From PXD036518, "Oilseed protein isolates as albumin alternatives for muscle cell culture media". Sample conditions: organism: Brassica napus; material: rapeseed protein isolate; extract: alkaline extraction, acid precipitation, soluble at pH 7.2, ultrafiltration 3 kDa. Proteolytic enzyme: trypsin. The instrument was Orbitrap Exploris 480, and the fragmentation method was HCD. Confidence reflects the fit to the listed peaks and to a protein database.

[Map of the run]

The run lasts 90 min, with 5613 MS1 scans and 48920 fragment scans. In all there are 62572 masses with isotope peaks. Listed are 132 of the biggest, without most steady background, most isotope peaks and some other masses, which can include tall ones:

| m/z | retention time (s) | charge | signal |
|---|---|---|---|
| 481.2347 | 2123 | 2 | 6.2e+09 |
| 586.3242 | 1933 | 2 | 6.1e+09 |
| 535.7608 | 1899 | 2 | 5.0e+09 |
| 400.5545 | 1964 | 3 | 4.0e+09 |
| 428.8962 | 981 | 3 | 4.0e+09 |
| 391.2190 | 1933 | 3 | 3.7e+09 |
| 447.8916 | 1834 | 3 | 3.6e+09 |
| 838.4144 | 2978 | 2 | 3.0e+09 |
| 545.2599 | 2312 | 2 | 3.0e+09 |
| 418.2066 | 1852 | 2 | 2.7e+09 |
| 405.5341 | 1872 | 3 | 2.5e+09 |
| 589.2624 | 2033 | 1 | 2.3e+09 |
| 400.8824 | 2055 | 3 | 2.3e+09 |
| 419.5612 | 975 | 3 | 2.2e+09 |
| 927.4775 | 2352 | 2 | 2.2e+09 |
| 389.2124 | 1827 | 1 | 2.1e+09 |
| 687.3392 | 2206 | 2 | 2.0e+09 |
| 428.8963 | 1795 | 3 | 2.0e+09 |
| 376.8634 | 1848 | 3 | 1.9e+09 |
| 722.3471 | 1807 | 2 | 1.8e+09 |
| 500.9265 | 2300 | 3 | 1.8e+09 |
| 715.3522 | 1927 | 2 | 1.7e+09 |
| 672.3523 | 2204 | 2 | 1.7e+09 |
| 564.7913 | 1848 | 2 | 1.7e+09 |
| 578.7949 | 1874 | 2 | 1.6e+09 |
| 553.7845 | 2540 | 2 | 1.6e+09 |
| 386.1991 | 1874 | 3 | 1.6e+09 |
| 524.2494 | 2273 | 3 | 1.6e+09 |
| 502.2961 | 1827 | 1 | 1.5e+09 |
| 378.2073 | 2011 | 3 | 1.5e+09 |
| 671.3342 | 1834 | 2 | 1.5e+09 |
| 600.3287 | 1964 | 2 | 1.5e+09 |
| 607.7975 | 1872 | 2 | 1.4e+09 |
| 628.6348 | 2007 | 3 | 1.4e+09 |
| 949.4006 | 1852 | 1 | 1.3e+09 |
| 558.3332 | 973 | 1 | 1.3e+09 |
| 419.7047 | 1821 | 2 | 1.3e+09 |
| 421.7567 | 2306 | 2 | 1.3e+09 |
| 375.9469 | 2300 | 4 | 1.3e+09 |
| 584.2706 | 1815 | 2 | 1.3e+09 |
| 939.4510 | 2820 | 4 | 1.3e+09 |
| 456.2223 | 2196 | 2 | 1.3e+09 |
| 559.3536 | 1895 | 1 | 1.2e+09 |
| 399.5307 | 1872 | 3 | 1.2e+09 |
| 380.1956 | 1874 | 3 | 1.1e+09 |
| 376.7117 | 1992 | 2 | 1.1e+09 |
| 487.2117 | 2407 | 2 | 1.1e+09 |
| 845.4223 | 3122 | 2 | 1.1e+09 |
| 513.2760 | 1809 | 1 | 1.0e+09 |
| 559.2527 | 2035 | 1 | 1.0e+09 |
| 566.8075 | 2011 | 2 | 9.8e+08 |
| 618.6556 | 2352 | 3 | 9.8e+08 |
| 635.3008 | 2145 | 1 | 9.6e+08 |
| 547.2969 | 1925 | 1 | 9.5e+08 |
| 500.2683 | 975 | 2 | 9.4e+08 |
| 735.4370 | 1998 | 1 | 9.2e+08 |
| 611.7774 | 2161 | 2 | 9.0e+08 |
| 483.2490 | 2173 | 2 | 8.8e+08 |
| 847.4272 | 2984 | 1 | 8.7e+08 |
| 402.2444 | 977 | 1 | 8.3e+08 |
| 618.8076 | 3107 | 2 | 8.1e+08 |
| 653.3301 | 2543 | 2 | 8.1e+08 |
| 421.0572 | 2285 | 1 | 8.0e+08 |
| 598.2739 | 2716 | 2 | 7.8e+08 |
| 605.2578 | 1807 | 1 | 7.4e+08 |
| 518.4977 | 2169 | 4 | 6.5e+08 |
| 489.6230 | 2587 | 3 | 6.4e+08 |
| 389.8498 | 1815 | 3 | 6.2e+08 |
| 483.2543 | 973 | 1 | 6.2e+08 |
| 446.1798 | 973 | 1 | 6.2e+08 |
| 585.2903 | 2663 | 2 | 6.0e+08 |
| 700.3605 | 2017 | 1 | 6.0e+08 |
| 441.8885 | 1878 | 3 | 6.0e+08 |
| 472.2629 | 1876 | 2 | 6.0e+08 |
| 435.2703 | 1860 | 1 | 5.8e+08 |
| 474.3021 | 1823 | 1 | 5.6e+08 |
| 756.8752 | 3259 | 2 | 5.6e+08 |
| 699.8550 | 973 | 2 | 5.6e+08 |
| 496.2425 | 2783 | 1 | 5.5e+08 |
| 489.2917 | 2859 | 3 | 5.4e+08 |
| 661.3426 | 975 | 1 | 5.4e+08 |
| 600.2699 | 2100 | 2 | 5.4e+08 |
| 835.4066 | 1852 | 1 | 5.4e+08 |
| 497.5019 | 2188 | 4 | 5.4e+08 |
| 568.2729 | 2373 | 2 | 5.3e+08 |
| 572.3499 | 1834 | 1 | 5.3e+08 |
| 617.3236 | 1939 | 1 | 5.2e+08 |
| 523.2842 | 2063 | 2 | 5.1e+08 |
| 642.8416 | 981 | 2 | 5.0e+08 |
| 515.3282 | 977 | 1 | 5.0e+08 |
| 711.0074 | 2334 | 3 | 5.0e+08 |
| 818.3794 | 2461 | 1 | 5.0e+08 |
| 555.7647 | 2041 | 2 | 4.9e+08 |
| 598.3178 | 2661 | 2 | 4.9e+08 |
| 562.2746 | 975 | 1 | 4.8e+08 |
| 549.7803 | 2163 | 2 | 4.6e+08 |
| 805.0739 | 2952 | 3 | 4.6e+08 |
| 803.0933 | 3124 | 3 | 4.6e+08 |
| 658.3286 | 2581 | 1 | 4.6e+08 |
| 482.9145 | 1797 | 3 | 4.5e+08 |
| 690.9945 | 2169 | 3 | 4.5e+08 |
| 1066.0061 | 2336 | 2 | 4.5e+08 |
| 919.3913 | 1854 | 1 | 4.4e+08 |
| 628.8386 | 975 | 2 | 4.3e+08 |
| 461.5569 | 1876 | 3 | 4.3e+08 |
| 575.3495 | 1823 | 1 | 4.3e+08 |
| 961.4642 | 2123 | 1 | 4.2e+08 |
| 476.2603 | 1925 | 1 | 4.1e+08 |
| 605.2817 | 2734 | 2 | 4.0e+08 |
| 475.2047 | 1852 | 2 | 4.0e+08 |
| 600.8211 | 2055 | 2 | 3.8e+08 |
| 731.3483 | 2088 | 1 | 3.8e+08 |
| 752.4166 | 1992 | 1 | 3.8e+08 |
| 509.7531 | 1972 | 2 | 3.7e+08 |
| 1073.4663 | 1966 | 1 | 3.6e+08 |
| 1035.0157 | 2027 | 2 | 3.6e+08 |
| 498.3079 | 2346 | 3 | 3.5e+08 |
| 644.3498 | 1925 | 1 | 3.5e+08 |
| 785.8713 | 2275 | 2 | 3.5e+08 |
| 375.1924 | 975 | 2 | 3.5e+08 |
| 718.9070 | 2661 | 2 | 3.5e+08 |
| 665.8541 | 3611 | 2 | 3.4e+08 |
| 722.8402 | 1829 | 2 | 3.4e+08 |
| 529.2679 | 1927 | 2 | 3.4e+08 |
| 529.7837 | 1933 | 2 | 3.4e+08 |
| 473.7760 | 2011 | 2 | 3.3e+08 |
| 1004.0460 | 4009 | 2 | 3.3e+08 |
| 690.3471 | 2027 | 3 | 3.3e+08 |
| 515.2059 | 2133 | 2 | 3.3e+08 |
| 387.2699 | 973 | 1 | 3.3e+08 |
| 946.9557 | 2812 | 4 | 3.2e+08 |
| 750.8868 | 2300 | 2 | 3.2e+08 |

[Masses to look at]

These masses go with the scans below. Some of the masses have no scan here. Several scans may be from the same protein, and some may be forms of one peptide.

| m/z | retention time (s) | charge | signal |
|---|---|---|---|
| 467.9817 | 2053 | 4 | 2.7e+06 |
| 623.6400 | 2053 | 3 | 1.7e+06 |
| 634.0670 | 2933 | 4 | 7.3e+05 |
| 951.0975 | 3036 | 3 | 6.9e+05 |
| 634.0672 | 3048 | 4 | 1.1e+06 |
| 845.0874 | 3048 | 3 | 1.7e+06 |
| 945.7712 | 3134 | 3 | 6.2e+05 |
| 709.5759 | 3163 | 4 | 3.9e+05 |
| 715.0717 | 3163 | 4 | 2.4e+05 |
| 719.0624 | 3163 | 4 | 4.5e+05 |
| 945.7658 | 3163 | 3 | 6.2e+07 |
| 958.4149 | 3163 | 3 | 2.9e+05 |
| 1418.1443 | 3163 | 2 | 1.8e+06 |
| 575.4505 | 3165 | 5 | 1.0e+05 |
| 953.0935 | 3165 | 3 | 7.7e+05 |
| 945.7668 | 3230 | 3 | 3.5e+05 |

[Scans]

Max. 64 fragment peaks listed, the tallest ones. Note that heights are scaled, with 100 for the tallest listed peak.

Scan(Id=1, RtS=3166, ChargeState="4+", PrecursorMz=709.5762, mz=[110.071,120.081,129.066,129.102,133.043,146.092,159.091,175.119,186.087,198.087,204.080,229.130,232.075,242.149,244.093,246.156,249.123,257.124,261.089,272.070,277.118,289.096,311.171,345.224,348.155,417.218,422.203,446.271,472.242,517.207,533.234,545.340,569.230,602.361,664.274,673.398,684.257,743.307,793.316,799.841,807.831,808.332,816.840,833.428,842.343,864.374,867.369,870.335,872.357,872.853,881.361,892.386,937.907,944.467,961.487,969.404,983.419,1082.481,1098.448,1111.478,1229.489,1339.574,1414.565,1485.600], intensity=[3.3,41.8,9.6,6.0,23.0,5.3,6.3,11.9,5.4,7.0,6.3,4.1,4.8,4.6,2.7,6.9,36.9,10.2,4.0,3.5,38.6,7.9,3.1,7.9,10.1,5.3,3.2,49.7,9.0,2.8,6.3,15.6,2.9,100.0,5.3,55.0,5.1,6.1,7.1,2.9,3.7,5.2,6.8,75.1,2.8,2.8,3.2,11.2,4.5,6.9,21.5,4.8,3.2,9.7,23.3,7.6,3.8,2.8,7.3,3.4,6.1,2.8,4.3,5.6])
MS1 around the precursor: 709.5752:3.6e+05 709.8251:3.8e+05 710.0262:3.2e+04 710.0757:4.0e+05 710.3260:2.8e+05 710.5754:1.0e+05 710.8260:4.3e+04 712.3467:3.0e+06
Proposed peptide: FEAGQMEVWDHTSNELQC(+57.02)AGVTVAR
Estimated probability: 99%
Alternative assignments: none close
Peak labels:
175.12	y1
246.16	y2
345.22	y3
446.27	y4
545.34	y5
602.36	y6
673.40	y7
833.43	y8
417.22	y8^2+
961.49	y9
277.12	b2
348.16	b3
533.23	b5
664.27	b6
793.32	b7
892.39	b8
816.84	b14^2+
881.36	b15^2+
937.91	b16^2+
229.13	y2-NH3
944.47	y9-NH3
472.24	y9-H2O^2+
1414.57	b12-NH3
807.83	b14-H2O^2+
808.33	b14-NH3^2+
872.36	b15-H2O^2+
872.85	b15-NH3^2+
249.12	a2
129.07	int. AG
186.09	int. GQ
204.08	int. C(+57.02)A-CO
232.08	int. C(+57.02)A
242.15	int. LQ
244.09	int. NE
257.12	int. AGQ
261.09	int. ME
289.10	int. QC(+57.02)
110.07	imm. H
120.08	imm. F
133.04	imm. C(cam)
159.09	imm. W

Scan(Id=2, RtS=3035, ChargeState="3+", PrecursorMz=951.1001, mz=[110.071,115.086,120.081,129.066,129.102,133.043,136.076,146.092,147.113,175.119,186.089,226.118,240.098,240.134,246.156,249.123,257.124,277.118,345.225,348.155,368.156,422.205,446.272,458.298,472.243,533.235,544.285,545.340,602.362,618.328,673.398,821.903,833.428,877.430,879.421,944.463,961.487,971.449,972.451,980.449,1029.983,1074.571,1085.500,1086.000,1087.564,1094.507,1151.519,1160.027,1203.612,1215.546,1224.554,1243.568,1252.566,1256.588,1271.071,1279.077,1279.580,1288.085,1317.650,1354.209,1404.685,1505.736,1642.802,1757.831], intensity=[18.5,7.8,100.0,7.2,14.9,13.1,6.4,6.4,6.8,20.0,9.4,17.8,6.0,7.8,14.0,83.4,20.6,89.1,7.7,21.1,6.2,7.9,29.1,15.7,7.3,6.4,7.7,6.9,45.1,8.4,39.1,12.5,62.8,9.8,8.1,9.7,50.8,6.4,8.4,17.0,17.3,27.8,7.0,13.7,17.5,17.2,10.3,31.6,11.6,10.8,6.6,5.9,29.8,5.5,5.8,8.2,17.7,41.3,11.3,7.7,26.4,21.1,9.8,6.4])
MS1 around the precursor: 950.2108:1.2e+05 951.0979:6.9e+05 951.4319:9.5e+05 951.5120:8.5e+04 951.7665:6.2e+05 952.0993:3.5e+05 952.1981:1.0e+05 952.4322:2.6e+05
Compared with scan 1, the neutral mass is about 16.00 Da heavier. Recurring here: that scan's y2, y3, y4, y5, y6, y7, y8 and y9.
Proposed peptide: FEAGQMEVW(+15.99)DHTSNELQC(+57.02)AGVTVAR
Estimated probability: 80%
Alternative assignments: FEAGQM(+15.99)EVWDHTSNELQC(+57.02)AGVTVAR, probability 15%
Too few site-determining ions to place the modification firmly.
Peak labels (top candidate):
175.12	y1
246.16	y2
345.23	y3
446.27	y4
545.34	y5
602.36	y6
673.40	y7
833.43	y8
961.49	y9
1074.57	y10
1203.61	y11
1317.65	y12
1404.69	y13
1505.74	y14
1642.80	y15
821.90	y15^2+
1757.83	y16
879.42	y16^2+
980.45	y17^2+
1029.98	y18^2+
1094.51	y19^2+
1160.03	y20^2+
1252.57	y22^2+
1288.09	y23^2+
277.12	b2
348.16	b3
533.24	b5
944.46	y9-NH3
472.24	y9-H2O^2+
971.45	y17-H2O^2+
1085.50	y19-H2O^2+
1086.00	y19-NH3^2+
1151.52	y20-NH3^2+
1215.55	y21-NH3^2+
1243.57	y22-H2O^2+
1279.08	y23-H2O^2+
1279.58	y23-NH3^2+
249.12	a2
129.07	int. AG
186.09	int. GQ
257.12	int. AGQ
110.07	imm. H
120.08	imm. F
133.04	imm. C(cam)

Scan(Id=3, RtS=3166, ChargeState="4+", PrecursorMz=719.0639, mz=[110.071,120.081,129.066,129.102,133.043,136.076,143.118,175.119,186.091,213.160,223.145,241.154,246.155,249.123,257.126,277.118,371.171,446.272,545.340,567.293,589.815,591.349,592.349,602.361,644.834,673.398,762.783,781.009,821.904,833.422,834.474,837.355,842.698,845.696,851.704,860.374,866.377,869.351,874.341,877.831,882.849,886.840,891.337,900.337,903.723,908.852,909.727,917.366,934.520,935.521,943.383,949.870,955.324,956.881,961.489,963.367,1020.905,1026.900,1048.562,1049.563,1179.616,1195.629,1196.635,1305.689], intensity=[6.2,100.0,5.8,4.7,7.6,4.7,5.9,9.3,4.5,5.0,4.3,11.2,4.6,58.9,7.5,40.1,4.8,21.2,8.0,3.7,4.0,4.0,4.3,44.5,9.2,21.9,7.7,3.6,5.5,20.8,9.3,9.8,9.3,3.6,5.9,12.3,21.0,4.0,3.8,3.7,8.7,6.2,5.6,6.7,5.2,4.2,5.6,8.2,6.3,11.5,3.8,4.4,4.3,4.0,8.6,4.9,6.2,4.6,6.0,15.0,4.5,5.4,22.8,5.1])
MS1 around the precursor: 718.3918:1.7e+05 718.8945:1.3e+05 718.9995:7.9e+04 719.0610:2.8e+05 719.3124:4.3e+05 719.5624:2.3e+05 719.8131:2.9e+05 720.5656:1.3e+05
Relative to scan 1, this peptide measures about 37.95 Da heavier. Recurring here: that scan's y1, y2, y4, y5, y6, y7, y8 and y9. Moved by the same mass, divided by the ion's charge: scan 1's b15^2+ to 900.34, b16^2+ to 956.88.
Proposed peptide: FEAGQMEVWDHTSNELQC(+57.02)AGVTVAR + a potassium ion in place of a proton (+37.956 Da) (site open)
Estimated probability: 90%
Alternative assignments: none close
Peak labels:
175.12	y1
246.16	y2
446.27	y4
545.34	y5
602.36	y6
673.40	y7
833.42	y8
961.49	y9
821.90	y15^2+
781.01	y20^3+
842.70	y22^3+
866.38	y23^3+
277.12	b2
900.34	b15^2+
956.88	b16^2+
1020.91	b17^2+
891.34	b15-H2O^2+
249.12	a2
129.07	int. AG
257.13	int. AGQ
110.07	imm. H
120.08	imm. F
133.04	imm. C(cam)

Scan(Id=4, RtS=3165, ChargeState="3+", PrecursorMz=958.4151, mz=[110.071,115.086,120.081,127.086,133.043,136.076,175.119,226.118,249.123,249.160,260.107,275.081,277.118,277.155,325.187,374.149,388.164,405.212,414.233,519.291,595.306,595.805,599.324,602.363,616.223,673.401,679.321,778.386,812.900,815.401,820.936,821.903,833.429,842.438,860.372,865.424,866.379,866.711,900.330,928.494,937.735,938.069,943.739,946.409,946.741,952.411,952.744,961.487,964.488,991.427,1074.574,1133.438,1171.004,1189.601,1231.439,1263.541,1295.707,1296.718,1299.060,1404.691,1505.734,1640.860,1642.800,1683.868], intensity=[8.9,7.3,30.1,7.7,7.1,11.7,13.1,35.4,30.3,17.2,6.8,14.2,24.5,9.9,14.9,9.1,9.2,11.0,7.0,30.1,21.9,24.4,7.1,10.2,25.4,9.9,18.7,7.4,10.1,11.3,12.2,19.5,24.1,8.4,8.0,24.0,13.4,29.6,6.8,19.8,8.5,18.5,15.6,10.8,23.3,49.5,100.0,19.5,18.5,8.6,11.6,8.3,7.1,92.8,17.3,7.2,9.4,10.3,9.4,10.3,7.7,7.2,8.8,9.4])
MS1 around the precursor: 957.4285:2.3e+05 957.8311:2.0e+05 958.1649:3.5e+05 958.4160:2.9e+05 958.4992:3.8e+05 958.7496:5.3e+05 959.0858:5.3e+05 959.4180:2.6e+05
Against scan 1, this peptide measures about 37.95 Da heavier. Recurring here: that scan's b2, y1, y6, y7, y8 and y9. Moved by the same mass, divided by the ion's charge: that scan's b15^2+ to 900.33.
Proposed peptide: FEAGQMEVWDHTSNELQC(+57.02)AGVTVAR + a calcium ion in place of two protons (+37.947 Da) (site open)
Estimated probability: 90%
Alternative assignments: none close
Peak labels:
175.12	y1
602.36	y6
673.40	y7
833.43	y8
961.49	y9
1074.57	y10
1404.69	y13
1505.73	y14
1642.80	y15
821.90	y15^2+
991.43	y17^2+
1171.00	y20^2+
1263.54	y22^2+
1299.06	y23^2+
866.38	y23^3+
277.12	b2
1231.44	b10
900.33	b15^2+
812.90	y15-H2O^2+
249.12	a2
952.41	prec-H2O^3+
952.74	prec-NH3^3+
260.11	int. QM
388.16	int. AGQM
110.07	imm. H
120.08	imm. F
133.04	imm. C(cam)
866.71	y23^3+ iso1

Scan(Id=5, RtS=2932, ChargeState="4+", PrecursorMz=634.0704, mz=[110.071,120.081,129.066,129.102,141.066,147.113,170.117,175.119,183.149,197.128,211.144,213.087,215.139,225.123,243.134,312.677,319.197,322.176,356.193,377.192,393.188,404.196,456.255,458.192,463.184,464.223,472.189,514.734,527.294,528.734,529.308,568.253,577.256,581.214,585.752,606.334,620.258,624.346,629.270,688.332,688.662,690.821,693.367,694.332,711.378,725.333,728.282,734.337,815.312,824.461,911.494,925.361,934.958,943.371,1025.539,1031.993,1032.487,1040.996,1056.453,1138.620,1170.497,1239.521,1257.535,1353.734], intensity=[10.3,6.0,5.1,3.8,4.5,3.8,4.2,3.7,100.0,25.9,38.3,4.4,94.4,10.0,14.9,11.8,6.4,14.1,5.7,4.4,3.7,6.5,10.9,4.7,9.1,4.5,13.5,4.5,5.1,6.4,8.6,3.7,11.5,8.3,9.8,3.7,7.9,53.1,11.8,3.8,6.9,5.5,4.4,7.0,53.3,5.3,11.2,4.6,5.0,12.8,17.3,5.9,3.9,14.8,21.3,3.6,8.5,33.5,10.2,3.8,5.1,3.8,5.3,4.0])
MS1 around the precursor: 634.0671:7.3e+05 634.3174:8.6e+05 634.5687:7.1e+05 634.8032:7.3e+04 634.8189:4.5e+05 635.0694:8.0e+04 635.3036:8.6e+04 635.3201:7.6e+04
Proposed peptide: ELPLPN(+0.98)AC(+57.02)HFSQINSLSPAHATK
Estimated probability: 70%
Alternative assignments: ELPLPNAC(+57.02)HFSQINSLSPAHATK as its M+1 isotope, probability 25%
A deamidated peptide is hard to tell from a heavier isotope of the unmodified one.
Peak labels (top candidate):
147.11	y1
319.20	y3
456.26	y4
527.29	y5
624.35	y6
312.68	y6^2+
711.38	y7
356.19	y7^2+
824.46	y8
911.49	y9
1025.54	y10
1138.62	y11
934.96	y17^2+
1041.00	y19^2+
694.33	y19^3+
243.13	b2
129.10	y1-H2O
606.33	y6-H2O
693.37	y7-H2O
1031.99	y19-H2O^2+
1032.49	y19-NH3^2+
225.12	b2-H2O
322.18	b3-H2O
215.14	a2
183.15	int. LP-CO
211.14	int. LP
213.09	int. PN(+0.98)
377.19	int. PAHA
393.19	int. SPAH
581.21	int. PN(+0.98)AC(+57.02)H
728.28	int. PN(+0.98)AC(+57.02)HF
110.07	imm. H
120.08	imm. F

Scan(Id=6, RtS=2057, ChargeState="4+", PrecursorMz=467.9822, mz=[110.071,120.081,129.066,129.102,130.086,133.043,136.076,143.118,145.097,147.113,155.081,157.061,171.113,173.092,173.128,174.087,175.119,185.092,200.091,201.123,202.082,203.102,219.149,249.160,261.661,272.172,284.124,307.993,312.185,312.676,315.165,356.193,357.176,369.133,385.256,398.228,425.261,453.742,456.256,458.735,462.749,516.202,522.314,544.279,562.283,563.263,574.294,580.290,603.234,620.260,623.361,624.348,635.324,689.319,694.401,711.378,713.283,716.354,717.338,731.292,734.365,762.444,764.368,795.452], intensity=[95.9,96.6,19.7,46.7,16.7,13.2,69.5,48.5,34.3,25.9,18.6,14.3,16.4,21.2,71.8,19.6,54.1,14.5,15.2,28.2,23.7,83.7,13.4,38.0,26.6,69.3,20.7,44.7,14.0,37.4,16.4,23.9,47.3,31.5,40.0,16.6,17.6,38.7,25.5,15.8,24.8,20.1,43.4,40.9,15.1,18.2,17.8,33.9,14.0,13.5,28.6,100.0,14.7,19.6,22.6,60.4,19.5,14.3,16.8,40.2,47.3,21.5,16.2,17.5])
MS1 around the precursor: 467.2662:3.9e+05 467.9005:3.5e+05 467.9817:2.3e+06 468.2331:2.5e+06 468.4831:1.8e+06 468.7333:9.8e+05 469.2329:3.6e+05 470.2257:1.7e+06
Proposed peptide: AC(+57.02)HFSQINSLSPAHATK
Estimated probability: 99%
Alternative assignments: none close
Peak labels:
147.11	y1
456.26	y4
624.35	y6
312.68	y6^2+
711.38	y7
356.19	y7^2+
369.13	b3
516.20	b4
603.23	b5
731.29	b6
129.10	y1-H2O
130.09	y1-NH3
713.28	b6-H2O
315.17	int. INS
110.07	imm. H
120.08	imm. F
133.04	imm. C(cam)

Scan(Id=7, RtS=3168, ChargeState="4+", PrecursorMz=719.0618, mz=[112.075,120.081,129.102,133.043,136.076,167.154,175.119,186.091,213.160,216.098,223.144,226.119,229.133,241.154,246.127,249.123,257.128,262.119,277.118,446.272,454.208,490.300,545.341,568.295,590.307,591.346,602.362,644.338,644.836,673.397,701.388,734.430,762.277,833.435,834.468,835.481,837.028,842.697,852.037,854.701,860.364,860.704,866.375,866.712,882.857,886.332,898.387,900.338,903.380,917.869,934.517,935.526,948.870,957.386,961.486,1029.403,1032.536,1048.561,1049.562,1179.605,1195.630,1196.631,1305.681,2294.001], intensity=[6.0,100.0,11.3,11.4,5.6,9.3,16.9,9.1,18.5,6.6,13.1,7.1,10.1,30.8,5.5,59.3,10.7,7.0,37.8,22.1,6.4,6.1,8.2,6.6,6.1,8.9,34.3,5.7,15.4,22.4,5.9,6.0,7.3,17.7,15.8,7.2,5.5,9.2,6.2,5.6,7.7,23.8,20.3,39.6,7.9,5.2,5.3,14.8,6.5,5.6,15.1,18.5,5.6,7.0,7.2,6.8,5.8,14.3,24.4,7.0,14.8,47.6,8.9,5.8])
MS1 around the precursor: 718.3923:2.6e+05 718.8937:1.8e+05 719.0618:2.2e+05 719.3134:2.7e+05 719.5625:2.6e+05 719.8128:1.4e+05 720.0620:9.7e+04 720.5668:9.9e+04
Proposed peptide: FEAGQMEVWDHTSNELQC(+57.02)AGVTVAR and a calcium ion in place of two protons (+37.947 Da), position not fixed by the fragments
Estimated probability: 40%
Alternative assignments: none close
Peak labels:
175.12	y1
446.27	y4
545.34	y5
602.36	y6
673.40	y7
833.44	y8
961.49	y9
898.39	y16^2+
842.70	y22^3+
866.38	y23^3+
277.12	b2
900.34	b15^2+
249.12	a2
120.08	imm. F
133.04	imm. C(cam)
866.71	y23^3+ iso1

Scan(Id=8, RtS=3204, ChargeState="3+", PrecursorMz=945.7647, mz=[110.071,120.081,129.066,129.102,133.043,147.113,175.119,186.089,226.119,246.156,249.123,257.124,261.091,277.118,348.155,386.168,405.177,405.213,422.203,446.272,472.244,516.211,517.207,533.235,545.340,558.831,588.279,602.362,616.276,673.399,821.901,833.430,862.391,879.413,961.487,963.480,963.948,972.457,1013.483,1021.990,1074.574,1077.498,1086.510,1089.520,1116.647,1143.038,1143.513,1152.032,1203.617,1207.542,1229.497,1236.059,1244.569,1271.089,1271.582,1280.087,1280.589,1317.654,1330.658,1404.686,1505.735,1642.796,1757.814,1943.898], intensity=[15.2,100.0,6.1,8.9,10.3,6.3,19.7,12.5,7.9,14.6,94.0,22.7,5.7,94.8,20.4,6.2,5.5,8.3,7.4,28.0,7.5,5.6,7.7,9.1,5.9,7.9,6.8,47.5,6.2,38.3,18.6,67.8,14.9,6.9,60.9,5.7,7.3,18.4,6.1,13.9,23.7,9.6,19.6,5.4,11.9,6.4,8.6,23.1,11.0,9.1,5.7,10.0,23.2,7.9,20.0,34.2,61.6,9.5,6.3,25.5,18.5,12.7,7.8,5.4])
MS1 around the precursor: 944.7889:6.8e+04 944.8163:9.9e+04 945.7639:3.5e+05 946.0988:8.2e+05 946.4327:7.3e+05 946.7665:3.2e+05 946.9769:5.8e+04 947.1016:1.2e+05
Same neutral mass as scan 1, in a different charge state. Recurring here: scan 1's y1, y2, y4, y5, y6, y7, y8 and y9.
Proposed peptide: FEAGQMEVWDHTSNELQC(+57.02)AGVTVAR
Estimated probability: 99%
Alternative assignments: none close
Peak labels:
175.12	y1
246.16	y2
446.27	y4
545.34	y5
602.36	y6
673.40	y7
833.43	y8
961.49	y9
1074.57	y10
1203.62	y11
1317.65	y12
1404.69	y13
1505.74	y14
1642.80	y15
821.90	y15^2+
1757.81	y16
879.41	y16^2+
1943.90	y17
972.46	y17^2+
1021.99	y18^2+
1086.51	y19^2+
1152.03	y20^2+
1244.57	y22^2+
1280.09	y23^2+
277.12	b2
348.16	b3
405.18	b4
533.24	b5
472.24	y9-H2O^2+
963.95	y17-NH3^2+
1013.48	y18-NH3^2+
1077.50	y19-H2O^2+
1143.51	y20-NH3^2+
1207.54	y21-NH3^2+
1236.06	y22-NH3^2+
1271.09	y23-H2O^2+
1271.58	y23-NH3^2+
516.21	b5-NH3
249.12	a2
129.07	int. AG
186.09	int. GQ
257.12	int. AGQ
261.09	int. ME
386.17	int. EAGQ
110.07	imm. H
120.08	imm. F
133.04	imm. C(cam)
1280.59	y23^2+ iso1

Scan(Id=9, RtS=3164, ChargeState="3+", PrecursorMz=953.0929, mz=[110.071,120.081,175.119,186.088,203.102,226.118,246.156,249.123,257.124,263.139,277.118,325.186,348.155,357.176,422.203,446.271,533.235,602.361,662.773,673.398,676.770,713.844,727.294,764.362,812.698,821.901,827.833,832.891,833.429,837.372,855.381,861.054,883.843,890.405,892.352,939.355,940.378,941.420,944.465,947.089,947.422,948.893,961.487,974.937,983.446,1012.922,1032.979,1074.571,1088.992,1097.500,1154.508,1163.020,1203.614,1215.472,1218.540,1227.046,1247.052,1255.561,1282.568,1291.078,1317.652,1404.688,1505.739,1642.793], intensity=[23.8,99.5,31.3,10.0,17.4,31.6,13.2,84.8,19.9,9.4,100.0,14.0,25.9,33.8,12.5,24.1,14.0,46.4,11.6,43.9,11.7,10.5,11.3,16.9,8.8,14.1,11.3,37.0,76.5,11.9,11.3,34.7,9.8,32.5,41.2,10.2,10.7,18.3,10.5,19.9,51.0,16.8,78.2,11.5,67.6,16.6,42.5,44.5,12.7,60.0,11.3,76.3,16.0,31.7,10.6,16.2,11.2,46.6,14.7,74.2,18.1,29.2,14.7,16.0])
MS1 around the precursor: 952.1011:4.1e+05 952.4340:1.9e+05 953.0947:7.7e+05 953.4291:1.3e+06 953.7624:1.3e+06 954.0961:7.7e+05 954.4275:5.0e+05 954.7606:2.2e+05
Relative to scan 1, the neutral mass is about 21.98 Da heavier. Shared peaks include scan 1's b5, y1, y2, y4, y6, y7, y8 and y9. Moved by the same mass, divided by the ion's charge: that scan's b14^2+ to 827.83, b15^2+ to 892.35, b16^2+ to 948.89.
Proposed peptide: FEAGQMEVWDHTSNELQC(+57.02)AGVTVAR, carrying a sodium ion in place of a proton (+21.982 Da) at an undetermined site
Estimated probability: 90%
Alternative assignments: none close
Peak labels:
175.12	y1
246.16	y2
446.27	y4
602.36	y6
673.40	y7
833.43	y8
961.49	y9
1074.57	y10
1203.61	y11
1317.65	y12
1404.69	y13
1505.74	y14
1642.79	y15
821.90	y15^2+
890.41	y16^2+
983.45	y17^2+
1032.98	y18^2+
1097.50	y19^2+
1163.02	y20^2+
1227.05	y21^2+
1255.56	y22^2+
837.37	y22^3+
1291.08	y23^2+
861.05	y23^3+
277.12	b2
348.16	b3
533.24	b5
1215.47	b10
676.77	b11^2+
727.29	b12^2+
827.83	b14^2+
892.35	b15^2+
948.89	b16^2+
1012.92	b17^2+
944.47	y9-NH3
974.94	y17-NH3^2+
1088.99	y19-NH3^2+
1154.51	y20-NH3^2+
1218.54	y21-NH3^2+
1247.05	y22-NH3^2+
1282.57	y23-NH3^2+
883.84	b15-NH3^2+
940.38	b16-NH3^2+
249.12	a2
947.09	prec-H2O^3+
947.42	prec-NH3^3+
186.09	int. GQ
257.12	int. AGQ
357.18	int. NEL
110.07	imm. H
120.08	imm. F

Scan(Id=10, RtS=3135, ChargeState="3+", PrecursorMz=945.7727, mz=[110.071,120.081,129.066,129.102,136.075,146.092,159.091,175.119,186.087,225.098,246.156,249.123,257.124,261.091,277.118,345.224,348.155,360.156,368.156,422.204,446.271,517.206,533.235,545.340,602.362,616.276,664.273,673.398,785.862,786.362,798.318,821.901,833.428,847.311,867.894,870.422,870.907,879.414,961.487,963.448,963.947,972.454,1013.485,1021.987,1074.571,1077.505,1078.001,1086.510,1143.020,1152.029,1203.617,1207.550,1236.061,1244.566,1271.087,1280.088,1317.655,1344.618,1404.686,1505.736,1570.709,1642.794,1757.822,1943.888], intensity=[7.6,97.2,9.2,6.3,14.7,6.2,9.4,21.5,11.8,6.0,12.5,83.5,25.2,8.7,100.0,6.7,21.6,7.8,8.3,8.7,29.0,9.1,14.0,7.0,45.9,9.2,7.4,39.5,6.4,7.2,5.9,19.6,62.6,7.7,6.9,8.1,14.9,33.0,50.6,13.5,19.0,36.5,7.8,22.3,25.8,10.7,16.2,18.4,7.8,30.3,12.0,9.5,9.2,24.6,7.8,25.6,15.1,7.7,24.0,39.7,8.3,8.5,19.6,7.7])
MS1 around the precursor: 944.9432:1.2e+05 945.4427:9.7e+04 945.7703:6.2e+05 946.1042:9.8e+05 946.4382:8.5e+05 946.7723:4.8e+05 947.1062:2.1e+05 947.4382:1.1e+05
The same neutral mass as scan 1, in a different charge state. Recurring here: that scan's y2, y3, y4, y5, y6, y7, y8 and y9.
Proposed peptide: FEAGQMEVWDHTSNELQC(+57.02)AGVTVAR
Estimated probability: 90%
Alternative assignments: none close
Peak labels:
175.12	y1
246.16	y2
345.22	y3
446.27	y4
545.34	y5
602.36	y6
673.40	y7
833.43	y8
961.49	y9
1074.57	y10
1203.62	y11
1317.66	y12
1404.69	y13
1505.74	y14
1642.79	y15
821.90	y15^2+
1757.82	y16
879.41	y16^2+
1943.89	y17
972.45	y17^2+
1021.99	y18^2+
1086.51	y19^2+
1152.03	y20^2+
1244.57	y22^2+
1280.09	y23^2+
1344.62	y24^2+
277.12	b2
348.16	b3
533.24	b5
664.27	b6
870.91	y16-NH3^2+
963.45	y17-H2O^2+
963.95	y17-NH3^2+
1077.51	y19-H2O^2+
1078.00	y19-NH3^2+
1143.02	y20-H2O^2+
1207.55	y21-NH3^2+
1236.06	y22-NH3^2+
1271.09	y23-H2O^2+
249.12	a2
129.07	int. AG
186.09	int. GQ
257.12	int. AGQ
261.09	int. ME
360.16	int. MEV
110.07	imm. H
120.08	imm. F
159.09	imm. W

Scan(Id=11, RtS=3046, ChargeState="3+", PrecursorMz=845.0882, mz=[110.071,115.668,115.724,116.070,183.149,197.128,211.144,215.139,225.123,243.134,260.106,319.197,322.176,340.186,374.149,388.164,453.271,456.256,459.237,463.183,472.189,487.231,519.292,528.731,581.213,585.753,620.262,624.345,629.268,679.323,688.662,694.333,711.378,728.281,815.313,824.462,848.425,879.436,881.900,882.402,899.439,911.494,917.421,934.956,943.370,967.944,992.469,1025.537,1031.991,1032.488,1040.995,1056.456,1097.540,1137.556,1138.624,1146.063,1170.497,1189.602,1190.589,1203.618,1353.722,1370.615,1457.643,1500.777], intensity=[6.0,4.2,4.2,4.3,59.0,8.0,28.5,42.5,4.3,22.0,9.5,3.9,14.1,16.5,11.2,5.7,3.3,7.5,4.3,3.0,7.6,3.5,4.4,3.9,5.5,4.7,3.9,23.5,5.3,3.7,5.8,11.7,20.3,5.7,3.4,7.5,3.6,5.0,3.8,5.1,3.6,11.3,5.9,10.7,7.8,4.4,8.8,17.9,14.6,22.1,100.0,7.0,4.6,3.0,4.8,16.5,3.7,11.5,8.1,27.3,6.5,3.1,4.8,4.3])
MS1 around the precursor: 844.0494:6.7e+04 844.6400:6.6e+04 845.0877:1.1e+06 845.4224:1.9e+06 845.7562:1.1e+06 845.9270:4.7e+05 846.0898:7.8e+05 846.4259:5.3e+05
Against scan 6, this peptide measures about 664.34 Da heavier. The peaks in common include that scan's y4, y6 and y7.
Proposed peptide: ELPLPN(+0.98)AC(+57.02)HFSQINSLSPAHATK
Estimated probability: 99%
Alternative assignments: none close
Peak labels:
319.20	y3
456.26	y4
624.35	y6
711.38	y7
824.46	y8
911.49	y9
1025.54	y10
1138.62	y11
1353.72	y13
1500.78	y14
899.44	y16^2+
934.96	y17^2+
992.47	y18^2+
1041.00	y19^2+
1097.54	y20^2+
1146.06	y21^2+
243.13	b2
340.19	b3
453.27	b4
116.07	y2-NH3^2+
1031.99	y19-H2O^2+
1032.49	y19-NH3^2+
1137.56	y21-NH3^2+
225.12	b2-H2O
322.18	b3-H2O
215.14	a2
183.15	int. LP-CO
211.14	int. LP
581.21	int. PN(+0.98)AC(+57.02)H
728.28	int. PN(+0.98)AC(+57.02)HF
110.07	imm. H

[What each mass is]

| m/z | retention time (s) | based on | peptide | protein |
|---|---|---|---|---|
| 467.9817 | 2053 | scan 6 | AC(+57.02)HFSQINSLSPAHATK | 11S globulin (A0A078FAN5) |
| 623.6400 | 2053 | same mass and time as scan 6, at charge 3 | AC(+57.02)HFSQINSLSPAHATK | 11S globulin (A0A078FAN5) |
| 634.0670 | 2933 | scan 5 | ELPLPN(+0.98)AC(+57.02)HFSQINSLSPAHATK (uncertain) | 11S globulin (A0A078FAN5) |
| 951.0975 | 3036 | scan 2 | FEAGQMEVW(+15.99)DHTSNELQC(+57.02)AGVTVAR (site uncertain) | 11S globulin (A0A078FAN5) |
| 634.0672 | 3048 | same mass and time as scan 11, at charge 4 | ELPLPN(+0.98)AC(+57.02)HFSQINSLSPAHATK | 11S globulin (A0A078FAN5) |
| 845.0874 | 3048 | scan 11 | ELPLPN(+0.98)AC(+57.02)HFSQINSLSPAHATK | 11S globulin (A0A078FAN5) |
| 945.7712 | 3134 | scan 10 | FEAGQMEVWDHTSNELQC(+57.02)AGVTVAR | 11S globulin (A0A078FAN5) |
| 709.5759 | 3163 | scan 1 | FEAGQMEVWDHTSNELQC(+57.02)AGVTVAR | 11S globulin (A0A078FAN5) |
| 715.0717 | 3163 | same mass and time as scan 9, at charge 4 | FEAGQMEVWDHTSNELQC(+57.02)AGVTVAR plus a sodium ion in place of a proton (+21.982 Da), site not determined | 11S globulin (A0A078FAN5) |
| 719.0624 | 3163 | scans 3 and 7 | FEAGQMEVWDHTSNELQC(+57.02)AGVTVAR, carrying a potassium ion in place of a proton (+37.956 Da) at an undetermined site | 11S globulin (A0A078FAN5) |
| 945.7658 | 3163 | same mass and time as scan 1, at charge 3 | FEAGQMEVWDHTSNELQC(+57.02)AGVTVAR | 11S globulin (A0A078FAN5) |
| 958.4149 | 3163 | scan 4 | FEAGQMEVWDHTSNELQC(+57.02)AGVTVAR plus a calcium ion in place of two protons (+37.947 Da), site not determined | 11S globulin (A0A078FAN5) |
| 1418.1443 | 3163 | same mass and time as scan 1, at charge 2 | FEAGQMEVWDHTSNELQC(+57.02)AGVTVAR | 11S globulin (A0A078FAN5) |
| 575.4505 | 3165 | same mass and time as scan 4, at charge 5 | FEAGQMEVWDHTSNELQC(+57.02)AGVTVAR + a calcium ion in place of two protons (+37.947 Da) (site open) | 11S globulin (A0A078FAN5) |
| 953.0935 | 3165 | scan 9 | FEAGQMEVWDHTSNELQC(+57.02)AGVTVAR with a sodium ion in place of a proton (+21.982 Da); the site is not settled | 11S globulin (A0A078FAN5) |
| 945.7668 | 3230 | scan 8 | FEAGQMEVWDHTSNELQC(+57.02)AGVTVAR | 11S globulin (A0A078FAN5) |

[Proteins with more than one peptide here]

- Scans 1, 2, 3, 4, 5, 6, 8, 9, 10 and 11: 3 peptides of 11S globulin (BnaC08g43570D, A0A078FAN5). These scans cover residues 29-76 of its 446 residues. Scan 7 may belong here too.